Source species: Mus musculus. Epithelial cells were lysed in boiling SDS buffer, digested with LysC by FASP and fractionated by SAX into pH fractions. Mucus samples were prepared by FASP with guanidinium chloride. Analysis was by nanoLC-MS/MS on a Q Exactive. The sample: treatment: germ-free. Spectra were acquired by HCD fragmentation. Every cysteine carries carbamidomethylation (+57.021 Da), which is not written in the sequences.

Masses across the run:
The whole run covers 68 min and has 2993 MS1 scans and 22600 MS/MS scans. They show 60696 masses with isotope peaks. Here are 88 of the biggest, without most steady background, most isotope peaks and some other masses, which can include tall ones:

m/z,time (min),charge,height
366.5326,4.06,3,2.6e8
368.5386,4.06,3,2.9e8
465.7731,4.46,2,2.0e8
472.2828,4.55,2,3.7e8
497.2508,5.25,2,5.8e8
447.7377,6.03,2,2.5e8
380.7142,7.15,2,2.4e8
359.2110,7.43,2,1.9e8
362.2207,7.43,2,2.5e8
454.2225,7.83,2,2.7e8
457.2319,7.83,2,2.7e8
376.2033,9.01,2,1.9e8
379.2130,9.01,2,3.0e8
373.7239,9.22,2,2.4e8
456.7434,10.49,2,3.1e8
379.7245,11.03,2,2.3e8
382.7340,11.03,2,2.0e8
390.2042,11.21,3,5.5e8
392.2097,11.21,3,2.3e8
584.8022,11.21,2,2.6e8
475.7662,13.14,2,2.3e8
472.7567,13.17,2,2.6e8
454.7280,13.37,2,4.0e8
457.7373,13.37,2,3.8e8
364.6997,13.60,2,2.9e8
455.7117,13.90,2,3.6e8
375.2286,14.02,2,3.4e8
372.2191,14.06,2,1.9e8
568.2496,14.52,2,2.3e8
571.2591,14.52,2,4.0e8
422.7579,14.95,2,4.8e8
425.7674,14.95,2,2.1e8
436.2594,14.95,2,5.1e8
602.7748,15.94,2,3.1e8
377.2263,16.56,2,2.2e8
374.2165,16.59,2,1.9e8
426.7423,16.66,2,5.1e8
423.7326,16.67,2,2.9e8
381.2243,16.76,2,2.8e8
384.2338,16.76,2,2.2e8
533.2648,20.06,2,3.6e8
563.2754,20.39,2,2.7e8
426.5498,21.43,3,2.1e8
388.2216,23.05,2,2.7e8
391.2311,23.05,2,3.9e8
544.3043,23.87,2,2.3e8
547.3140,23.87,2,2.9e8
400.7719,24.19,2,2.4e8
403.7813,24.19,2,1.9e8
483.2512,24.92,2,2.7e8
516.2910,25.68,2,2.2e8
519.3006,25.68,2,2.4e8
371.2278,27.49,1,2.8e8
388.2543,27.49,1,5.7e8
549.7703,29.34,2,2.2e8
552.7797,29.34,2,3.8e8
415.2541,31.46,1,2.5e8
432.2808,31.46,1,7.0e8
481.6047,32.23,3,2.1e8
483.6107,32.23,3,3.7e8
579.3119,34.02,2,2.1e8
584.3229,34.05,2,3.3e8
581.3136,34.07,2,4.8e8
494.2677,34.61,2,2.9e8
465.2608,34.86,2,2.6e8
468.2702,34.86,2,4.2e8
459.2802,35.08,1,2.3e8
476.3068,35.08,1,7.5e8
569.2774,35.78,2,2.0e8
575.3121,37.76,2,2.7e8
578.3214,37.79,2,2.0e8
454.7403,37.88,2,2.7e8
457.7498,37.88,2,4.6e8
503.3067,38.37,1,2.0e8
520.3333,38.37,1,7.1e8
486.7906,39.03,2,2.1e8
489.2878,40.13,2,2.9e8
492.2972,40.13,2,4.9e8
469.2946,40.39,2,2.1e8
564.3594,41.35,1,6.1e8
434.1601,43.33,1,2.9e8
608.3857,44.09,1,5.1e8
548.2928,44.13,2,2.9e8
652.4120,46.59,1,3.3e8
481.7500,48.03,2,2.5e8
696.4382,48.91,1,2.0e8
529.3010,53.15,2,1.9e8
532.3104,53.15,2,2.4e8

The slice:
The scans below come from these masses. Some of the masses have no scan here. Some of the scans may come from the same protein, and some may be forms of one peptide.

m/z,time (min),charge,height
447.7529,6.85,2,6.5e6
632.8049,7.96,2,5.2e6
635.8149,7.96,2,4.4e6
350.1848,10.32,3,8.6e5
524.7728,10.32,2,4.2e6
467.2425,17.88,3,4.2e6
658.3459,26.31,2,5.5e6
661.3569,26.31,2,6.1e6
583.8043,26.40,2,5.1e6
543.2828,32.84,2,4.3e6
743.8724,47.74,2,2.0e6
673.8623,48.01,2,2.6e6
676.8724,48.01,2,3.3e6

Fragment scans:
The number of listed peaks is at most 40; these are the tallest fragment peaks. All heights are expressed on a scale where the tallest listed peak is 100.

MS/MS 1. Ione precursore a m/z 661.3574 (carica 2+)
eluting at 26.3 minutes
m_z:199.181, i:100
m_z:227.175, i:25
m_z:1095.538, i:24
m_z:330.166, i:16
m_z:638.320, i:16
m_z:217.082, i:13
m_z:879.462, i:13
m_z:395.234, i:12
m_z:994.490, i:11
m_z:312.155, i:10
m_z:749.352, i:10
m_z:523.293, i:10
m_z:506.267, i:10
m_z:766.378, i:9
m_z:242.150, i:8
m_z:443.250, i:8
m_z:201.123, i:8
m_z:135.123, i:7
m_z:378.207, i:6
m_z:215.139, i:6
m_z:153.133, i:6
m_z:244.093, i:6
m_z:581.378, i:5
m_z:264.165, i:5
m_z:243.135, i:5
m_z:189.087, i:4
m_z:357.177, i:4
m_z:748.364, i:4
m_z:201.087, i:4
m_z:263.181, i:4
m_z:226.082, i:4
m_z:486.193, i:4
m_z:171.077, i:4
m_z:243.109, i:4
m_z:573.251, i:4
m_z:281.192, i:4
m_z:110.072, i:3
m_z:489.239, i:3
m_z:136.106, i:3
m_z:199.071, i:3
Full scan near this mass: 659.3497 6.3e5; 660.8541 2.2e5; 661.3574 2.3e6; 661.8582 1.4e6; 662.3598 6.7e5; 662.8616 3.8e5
Marked peaks: y1 = 153.133; y2 = 281.192; y3 = 395.234; y4 = 523.293; y5 = 638.320; y6 = 766.378; y7 = 879.462; y8 = 994.490; y9 = 1095.538; b2 = 227.175; b4 = 443.250; y1-H2O = 135.123; y1-NH3 = 136.106; y2-H2O = 263.181; y2-NH3 = 264.165; y3-NH3 = 378.207; y4-NH3 = 506.267; y6-H2O = 748.364; y6-NH3 = 749.352; y8-NH3++ = 489.239; a2 = 199.181; int TD-CO = 189.087; int TD-H2O = 199.071; int IT = 215.139; int TD = 217.082; int LQ = 242.150; int QN = 243.109; int QD = 244.093; int ITD-H2O = 312.155; int ITD = 330.166; int DLQ = 357.177; int QDQN = 486.193
Top hit: LITDLQDQNQK(+6.02)
Certainty: confident, 99%

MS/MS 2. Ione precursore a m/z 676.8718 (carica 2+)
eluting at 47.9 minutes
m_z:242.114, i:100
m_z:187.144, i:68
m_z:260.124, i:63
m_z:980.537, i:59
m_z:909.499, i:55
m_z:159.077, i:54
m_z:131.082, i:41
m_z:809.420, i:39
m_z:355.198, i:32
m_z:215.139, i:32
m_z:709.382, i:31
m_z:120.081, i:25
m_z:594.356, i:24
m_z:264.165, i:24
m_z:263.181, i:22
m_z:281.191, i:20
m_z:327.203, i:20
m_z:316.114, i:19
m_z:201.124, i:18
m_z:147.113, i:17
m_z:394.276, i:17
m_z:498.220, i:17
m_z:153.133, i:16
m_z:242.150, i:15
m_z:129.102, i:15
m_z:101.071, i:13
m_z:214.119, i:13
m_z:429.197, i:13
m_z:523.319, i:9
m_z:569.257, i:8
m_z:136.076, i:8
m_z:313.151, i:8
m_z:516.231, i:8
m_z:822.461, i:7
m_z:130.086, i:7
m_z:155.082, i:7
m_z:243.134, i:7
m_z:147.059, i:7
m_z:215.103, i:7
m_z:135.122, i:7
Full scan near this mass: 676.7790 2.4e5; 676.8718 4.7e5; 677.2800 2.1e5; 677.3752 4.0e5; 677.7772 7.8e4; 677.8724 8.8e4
Marked peaks: y1 = 153.133; y2 = 281.191; y3 = 394.276; y4 = 523.319; y5 = 594.356; y6 = 709.382; y6++ = 355.198; y7 = 822.461; y8 = 909.499; y9 = 980.537; b2 = 159.077; b3 = 260.124; y1-H2O = 135.122; y2-H2O = 263.181; y2-NH3 = 264.165; b3-H2O = 242.114; a2 = 131.082; int TL-CO = 187.144; int SI = 201.124; int TL = 215.139; int LQ = 242.150; int EL = 243.134; int DAE = 316.114; int IDAE = 429.197; Q immonium = 101.071
Top hit: SATLASIDAELQK(+6.02)
Certainty: confident, 99%

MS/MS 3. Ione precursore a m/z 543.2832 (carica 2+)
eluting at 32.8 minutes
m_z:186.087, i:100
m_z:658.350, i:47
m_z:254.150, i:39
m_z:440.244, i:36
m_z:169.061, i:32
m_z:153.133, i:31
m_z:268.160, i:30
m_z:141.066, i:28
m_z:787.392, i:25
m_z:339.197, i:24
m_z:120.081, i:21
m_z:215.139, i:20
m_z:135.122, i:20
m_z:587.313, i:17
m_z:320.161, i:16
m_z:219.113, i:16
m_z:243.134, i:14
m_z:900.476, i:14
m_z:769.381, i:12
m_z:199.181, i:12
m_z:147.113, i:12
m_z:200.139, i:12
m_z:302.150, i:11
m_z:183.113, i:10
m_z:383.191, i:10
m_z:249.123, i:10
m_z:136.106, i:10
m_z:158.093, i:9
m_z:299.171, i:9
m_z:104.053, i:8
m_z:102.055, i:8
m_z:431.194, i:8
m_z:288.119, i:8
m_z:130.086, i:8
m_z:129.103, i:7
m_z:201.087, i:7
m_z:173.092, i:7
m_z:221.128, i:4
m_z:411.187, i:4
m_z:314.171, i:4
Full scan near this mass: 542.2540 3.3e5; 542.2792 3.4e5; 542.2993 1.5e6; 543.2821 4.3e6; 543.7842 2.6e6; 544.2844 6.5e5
Marked peaks: y1 = 153.133; y2 = 268.160; y3 = 339.197; y4 = 440.244; y5 = 587.313; y6 = 658.350; y7 = 787.392; y8 = 900.476; b2 = 186.087; b3 = 299.171; y1-H2O = 135.122; y1-NH3 = 136.106; y7-H2O = 769.381; b2-NH3 = 169.061; b4-NH3 = 411.187; a2 = 158.093; int TA = 173.092; int EA = 201.087; int LE-CO = 215.139; int AF = 219.113; int FT-CO = 221.128; int LE = 243.134; int FT = 249.123; int TAD = 288.119; int AFT-H2O = 302.150; int LEA = 314.171; int AFT = 320.161; E immonium = 102.055; F immonium = 120.081
Top hit: ANLEAFTADK(+6.02)
Certainty: confident, 99%

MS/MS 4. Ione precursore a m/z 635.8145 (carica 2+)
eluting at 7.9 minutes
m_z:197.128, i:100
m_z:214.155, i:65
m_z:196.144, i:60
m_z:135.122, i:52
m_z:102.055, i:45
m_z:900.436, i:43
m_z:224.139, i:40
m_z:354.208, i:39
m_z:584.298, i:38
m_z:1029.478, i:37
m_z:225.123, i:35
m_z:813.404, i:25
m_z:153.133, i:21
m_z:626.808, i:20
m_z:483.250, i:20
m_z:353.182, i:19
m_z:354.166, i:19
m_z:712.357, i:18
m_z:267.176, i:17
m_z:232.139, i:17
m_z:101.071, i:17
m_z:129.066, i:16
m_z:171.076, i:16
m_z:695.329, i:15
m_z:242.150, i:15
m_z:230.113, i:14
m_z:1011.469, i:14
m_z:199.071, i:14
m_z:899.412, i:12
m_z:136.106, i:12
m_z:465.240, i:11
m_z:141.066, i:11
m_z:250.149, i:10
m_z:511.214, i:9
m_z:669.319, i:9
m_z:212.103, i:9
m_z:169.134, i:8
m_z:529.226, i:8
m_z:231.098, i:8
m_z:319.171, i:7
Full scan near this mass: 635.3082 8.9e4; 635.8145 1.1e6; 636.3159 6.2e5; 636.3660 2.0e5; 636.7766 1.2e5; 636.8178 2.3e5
Marked peaks: y1 = 153.133; y2 = 267.176; y3 = 354.208; y4 = 483.250; y5 = 584.298; y6 = 712.357; y7 = 813.404; y8 = 900.436; y9 = 1029.478; b2 = 242.150; y1-H2O = 135.122; y1-NH3 = 136.106; y2-NH3 = 250.149; y4-H2O = 465.240; y6-NH3 = 695.329; y9-H2O = 1011.469; b2-H2O = 224.139; b2-NH3 = 225.123; b3-H2O = 353.182; b3-NH3 = 354.166; b6-H2O = 669.319; b8-H2O = 899.412; a1 = 101.071; a2 = 214.155; parent-H2O++ = 626.808; int TQ-H2O = 212.103; int TQ = 230.113; int TE = 231.098; E immonium = 102.055
Top hit: QLESTQTESNK(+6.02)
Certainty: confident, 99%

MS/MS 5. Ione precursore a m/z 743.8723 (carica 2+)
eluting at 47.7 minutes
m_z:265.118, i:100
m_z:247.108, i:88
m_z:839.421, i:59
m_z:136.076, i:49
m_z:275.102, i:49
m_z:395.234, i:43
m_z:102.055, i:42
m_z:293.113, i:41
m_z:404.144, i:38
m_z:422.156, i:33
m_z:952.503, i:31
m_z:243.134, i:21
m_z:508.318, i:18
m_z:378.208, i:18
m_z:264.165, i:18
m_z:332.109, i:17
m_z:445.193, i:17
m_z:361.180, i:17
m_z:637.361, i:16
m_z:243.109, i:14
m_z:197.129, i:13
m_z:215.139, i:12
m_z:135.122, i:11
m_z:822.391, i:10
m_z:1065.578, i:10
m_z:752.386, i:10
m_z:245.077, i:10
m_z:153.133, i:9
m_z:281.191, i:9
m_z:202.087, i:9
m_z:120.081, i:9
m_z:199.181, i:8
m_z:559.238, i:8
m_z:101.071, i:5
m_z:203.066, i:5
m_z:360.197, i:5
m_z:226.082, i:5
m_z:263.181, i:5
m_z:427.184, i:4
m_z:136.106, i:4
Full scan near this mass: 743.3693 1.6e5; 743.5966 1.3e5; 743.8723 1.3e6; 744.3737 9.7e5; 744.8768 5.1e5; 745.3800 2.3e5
Marked peaks: y1 = 153.133; y2 = 281.191; y3 = 395.234; y4 = 508.318; y5 = 637.361; y6 = 752.386; y7 = 839.421; y8 = 952.503; y9 = 1065.578; b2 = 293.113; b3 = 422.156; y1-H2O = 135.122; y1-NH3 = 136.106; y2-H2O = 263.181; y2-NH3 = 264.165; y3-NH3 = 378.208; y7-NH3 = 822.391; b2-H2O = 275.102; b3-H2O = 404.144; a1 = 102.055; a2 = 265.118; int SD = 203.066; int EL-CO = 215.139; int NQ = 243.109; int EL = 243.134; int DE = 245.077; int SDE = 332.109; int LSDE = 445.193; Q immonium = 101.071; Y immonium = 136.076
Top hit: EYELLSDELNQK(+6.02)
Certainty: confident, 99%

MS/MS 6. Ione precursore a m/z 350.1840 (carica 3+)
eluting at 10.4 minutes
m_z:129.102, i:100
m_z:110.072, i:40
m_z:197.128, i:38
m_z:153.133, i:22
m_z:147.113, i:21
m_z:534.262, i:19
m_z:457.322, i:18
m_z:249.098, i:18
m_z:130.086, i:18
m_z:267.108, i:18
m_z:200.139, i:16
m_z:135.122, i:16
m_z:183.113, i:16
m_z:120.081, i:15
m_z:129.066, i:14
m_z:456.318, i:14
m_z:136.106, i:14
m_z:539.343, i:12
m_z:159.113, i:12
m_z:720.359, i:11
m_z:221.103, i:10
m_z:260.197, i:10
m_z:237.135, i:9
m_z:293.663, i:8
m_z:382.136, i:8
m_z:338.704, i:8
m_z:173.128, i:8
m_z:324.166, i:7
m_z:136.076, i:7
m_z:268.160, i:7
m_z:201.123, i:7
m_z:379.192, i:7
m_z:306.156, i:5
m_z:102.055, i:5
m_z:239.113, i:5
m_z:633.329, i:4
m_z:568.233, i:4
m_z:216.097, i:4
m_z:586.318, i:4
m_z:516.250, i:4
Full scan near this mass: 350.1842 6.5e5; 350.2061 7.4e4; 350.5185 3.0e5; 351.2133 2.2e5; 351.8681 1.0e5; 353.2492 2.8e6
Marked peaks: y1 = 153.133; y2 = 268.160; y4 = 534.262; y5 = 633.329; y6 = 720.359; b2 = 216.097; y1-H2O = 135.122; y1-NH3 = 136.106; y3-H2O = 379.192; y4-H2O = 516.250; int SVH-H2O = 306.156; int SVH = 324.166; int HED = 382.136; E immonium = 102.055; H immonium = 110.072
Top hit: TNLSVHEDK(+6.02)
Certainty: confident, 99%

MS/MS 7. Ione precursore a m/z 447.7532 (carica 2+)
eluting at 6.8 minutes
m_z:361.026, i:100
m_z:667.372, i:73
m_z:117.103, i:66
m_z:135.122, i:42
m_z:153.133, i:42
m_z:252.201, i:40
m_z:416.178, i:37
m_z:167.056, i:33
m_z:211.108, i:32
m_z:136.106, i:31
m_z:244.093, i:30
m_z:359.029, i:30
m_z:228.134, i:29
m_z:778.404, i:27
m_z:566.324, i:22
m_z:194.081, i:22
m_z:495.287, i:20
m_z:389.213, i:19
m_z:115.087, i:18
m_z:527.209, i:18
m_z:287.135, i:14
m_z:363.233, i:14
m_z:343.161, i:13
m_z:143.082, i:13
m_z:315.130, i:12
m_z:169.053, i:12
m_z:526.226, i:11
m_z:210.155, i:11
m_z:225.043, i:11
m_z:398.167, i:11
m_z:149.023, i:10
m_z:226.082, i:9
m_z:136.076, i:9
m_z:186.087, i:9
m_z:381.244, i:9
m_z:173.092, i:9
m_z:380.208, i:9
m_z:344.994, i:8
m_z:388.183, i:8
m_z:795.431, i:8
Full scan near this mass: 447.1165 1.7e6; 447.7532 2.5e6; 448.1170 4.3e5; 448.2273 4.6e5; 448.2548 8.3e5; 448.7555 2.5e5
Marked peaks: y1 = 153.133; y2 = 252.201; y3 = 381.244; y4 = 495.287; y5 = 566.324; y6 = 667.372; y7 = 795.431; b2 = 228.134; y1-H2O = 135.122; y1-NH3 = 136.106; y3-H2O = 363.233; y7-NH3 = 778.404; y7-H2O++ = 389.213; b2-NH3 = 211.108; int TAN = 287.135; int ANE = 315.130; int NEV = 343.161; int TANE = 416.178
Top hit: VQTANEVK(+6.02)
Certainty: confident, 99%

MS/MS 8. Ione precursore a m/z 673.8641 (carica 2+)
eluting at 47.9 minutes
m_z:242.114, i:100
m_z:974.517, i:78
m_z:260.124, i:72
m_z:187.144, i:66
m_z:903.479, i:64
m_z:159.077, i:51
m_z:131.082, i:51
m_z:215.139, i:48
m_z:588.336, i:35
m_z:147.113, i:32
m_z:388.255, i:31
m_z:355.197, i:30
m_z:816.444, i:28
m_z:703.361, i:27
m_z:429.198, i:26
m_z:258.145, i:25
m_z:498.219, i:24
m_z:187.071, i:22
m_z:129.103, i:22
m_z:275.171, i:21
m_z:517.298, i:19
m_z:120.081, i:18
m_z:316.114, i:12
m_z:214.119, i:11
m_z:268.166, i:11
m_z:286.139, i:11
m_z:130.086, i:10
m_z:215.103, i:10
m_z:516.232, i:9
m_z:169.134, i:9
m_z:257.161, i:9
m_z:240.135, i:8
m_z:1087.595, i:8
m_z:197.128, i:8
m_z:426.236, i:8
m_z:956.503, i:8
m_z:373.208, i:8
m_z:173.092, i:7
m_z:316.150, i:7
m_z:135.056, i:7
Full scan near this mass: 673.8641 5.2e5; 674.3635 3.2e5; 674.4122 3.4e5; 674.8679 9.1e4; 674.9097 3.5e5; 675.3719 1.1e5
Against scan 2, this peptide measures about 6.02 Da lighter. Recurring here: scan 2's b2 and b3. Moved by the same mass: scan 2's y1 to 147.113, y2 to 275.171, y3 to 388.255, y4 to 517.298, y5 to 588.336.
Marked peaks: y1 = 147.113; y2 = 275.171; y3 = 388.255; y4 = 517.298; y5 = 588.336; y6 = 703.361; y7 = 816.444; y8 = 903.479; y9 = 974.517; y10 = 1087.595; b2 = 159.077; b3 = 260.124; b4 = 373.208; y1-H2O = 129.103; y1-NH3 = 130.086; y2-H2O = 257.161; y2-NH3 = 258.145; y9-H2O = 956.503; b3-H2O = 242.114; b4-H2O = 355.197; b5-H2O = 426.236; a2 = 131.082; int AT = 173.092; int DA = 187.071; int TL-CO = 187.144; int TL-H2O = 197.128; int TL = 215.139; int DAE = 316.114; int SID = 316.150; int IDAE = 429.198
Top hit: SATLASIDAELQK
Certainty: confident, 99%

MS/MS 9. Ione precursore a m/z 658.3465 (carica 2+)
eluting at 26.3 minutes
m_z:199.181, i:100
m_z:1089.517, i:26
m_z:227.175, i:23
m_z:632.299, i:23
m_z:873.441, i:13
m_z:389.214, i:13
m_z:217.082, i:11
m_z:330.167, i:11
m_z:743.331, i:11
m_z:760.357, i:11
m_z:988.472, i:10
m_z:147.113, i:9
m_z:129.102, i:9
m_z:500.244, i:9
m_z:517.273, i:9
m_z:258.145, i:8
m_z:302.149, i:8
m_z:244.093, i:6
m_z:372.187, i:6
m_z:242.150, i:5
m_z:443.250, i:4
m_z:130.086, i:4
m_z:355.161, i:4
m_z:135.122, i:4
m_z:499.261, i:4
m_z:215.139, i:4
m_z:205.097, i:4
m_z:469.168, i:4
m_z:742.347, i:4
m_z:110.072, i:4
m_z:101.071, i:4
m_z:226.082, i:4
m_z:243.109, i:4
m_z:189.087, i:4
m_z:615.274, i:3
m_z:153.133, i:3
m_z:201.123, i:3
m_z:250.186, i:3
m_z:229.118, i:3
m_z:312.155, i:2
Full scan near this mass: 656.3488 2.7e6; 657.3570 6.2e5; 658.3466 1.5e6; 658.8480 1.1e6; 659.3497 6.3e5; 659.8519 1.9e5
Relative to scan 1, this peptide measures about 6.02 Da lighter. The peaks in common include scan 1's b2 and b4. Shifted by that mass: scan 1's y1 to 147.113, y3 to 389.214, y4 to 517.273, y5 to 632.299, y6 to 760.357.
Marked peaks: y1 = 147.113; y3 = 389.214; y4 = 517.273; y5 = 632.299; y6 = 760.357; y7 = 873.441; y8 = 988.472; y9 = 1089.517; b2 = 227.175; b4 = 443.250; y1-H2O = 129.102; y1-NH3 = 130.086; y2-NH3 = 258.145; y3-NH3 = 372.187; y4-H2O = 499.261; y4-NH3 = 500.244; y5-NH3 = 615.274; y6-H2O = 742.347; y6-NH3 = 743.331; a2 = 199.181; int TD-CO = 189.087; int DL-CO = 201.123; int IT = 215.139; int TD = 217.082; int DL = 229.118; int LQ = 242.150; int QN = 243.109; int QD = 244.093; int ITD-H2O = 312.155; int ITD = 330.167; Q immonium = 101.071
Top hit: LITDLQDQNQK
Certainty: confident, 99%

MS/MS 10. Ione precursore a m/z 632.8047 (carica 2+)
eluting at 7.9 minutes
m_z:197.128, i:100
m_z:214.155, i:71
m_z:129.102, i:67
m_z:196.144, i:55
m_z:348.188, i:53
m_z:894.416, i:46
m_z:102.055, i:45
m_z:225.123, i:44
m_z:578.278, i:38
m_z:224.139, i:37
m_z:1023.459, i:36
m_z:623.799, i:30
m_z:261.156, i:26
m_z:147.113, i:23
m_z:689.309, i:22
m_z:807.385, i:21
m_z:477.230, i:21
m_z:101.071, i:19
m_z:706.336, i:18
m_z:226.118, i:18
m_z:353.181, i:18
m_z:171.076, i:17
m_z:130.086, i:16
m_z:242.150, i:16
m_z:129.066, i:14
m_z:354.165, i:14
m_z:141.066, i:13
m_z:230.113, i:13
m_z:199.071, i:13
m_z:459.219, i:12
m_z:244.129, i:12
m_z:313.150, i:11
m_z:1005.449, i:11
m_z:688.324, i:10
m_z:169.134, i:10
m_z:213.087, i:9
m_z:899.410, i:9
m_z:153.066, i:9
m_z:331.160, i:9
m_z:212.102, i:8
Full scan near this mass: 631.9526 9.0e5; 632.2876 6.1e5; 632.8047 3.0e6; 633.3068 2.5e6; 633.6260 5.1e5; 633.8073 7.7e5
Compared with scan 4, the neutral mass is about 6.02 Da lighter. Shared peaks include that scan's b2. Shifted by that mass: that scan's y1 to 147.113, y2 to 261.156, y3 to 348.188, y4 to 477.230, y5 to 578.278.
Marked peaks: y1 = 147.113; y2 = 261.156; y3 = 348.188; y4 = 477.230; y5 = 578.278; y6 = 706.336; y7 = 807.385; y8 = 894.416; y9 = 1023.459; b2 = 242.150; y1-H2O = 129.102; y1-NH3 = 130.086; y2-NH3 = 244.129; y3-NH3 = 331.160; y4-H2O = 459.219; y6-H2O = 688.324; y6-NH3 = 689.309; y9-H2O = 1005.449; b2-H2O = 224.139; b2-NH3 = 225.123; b3-H2O = 353.181; b3-NH3 = 354.165; b8-H2O = 899.410; a1 = 101.071; a2 = 214.155; parent-H2O++ = 623.799; int TQ-H2O = 212.102; int TQ = 230.113; E immonium = 102.055
Top hit: QLESTQTESNK
Certainty: confident, 99%

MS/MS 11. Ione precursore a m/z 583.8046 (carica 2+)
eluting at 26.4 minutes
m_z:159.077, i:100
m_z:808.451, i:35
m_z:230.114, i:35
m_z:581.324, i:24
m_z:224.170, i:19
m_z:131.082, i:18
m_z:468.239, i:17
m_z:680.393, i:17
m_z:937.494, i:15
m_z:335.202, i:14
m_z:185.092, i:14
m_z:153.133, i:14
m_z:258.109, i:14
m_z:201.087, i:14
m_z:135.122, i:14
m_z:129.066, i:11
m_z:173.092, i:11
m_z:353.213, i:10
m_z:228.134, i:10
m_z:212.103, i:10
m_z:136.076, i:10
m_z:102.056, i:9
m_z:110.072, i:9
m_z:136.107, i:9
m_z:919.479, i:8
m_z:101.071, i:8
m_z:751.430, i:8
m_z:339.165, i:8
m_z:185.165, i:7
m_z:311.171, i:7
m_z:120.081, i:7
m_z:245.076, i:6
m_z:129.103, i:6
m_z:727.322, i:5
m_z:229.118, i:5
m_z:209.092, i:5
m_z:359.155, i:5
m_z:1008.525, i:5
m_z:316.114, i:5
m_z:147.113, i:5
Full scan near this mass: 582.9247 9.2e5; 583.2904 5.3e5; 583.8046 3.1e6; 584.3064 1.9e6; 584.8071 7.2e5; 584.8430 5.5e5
Marked peaks: y1 = 153.133; y2 = 224.170; y3 = 353.213; y4 = 468.239; y5 = 581.324; y6 = 680.393; y7 = 751.430; y8 = 808.451; y9 = 937.494; y10 = 1008.525; b2 = 159.077; b3 = 230.114; b4 = 359.155; y1-H2O = 135.122; y1-NH3 = 136.107; y3-H2O = 335.202; y9-H2O = 919.479; b3-H2O = 212.103; a2 = 131.082; int GA-CO = 101.071; int GA = 129.066; int AE-CO = 173.092; int AE = 201.087; int GAV = 228.134; int LD = 229.118; int DE = 245.076; int GAE = 258.109; int DEA = 316.114; E immonium = 102.056
Top hit: TGAEGAVLDEAK(+6.02)
Certainty: confident, 99%

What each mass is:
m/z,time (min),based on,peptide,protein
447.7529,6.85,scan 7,VQTANEVK(+6.02),Kif5b
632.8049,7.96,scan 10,QLESTQTESNK,Kif5b
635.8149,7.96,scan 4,QLESTQTESNK(+6.02),Kif5b
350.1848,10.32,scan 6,TNLSVHEDK(+6.02),Kif5b (or a close relative)
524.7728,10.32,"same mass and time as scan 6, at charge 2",TNLSVHEDK(+6.02),Kif5b (or a close relative)
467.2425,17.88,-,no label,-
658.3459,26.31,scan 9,LITDLQDQNQK,Kif5b
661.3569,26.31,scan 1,LITDLQDQNQK(+6.02),Kif5b
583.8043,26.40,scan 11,TGAEGAVLDEAK(+6.02),Kif5b (or a close relative)
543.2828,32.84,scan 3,ANLEAFTADK(+6.02),Kif5b
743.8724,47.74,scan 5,EYELLSDELNQK(+6.02),Kif5b
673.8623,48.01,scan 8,SATLASIDAELQK,Kif5b
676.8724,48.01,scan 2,SATLASIDAELQK(+6.02),Kif5b

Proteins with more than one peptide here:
- Scans 1, 2, 3, 4, 5, 6, 7, 8, 9, 10 and 11: 8 peptides of Kinesin-1 heavy chain (Kif5b, Q61768). These scans cover residues 151-159, 241-252, 385-394, 515-539, 610-620, 691-698 and 729-739 of its 963 residues. 2 of the peptides could also come from a close relative.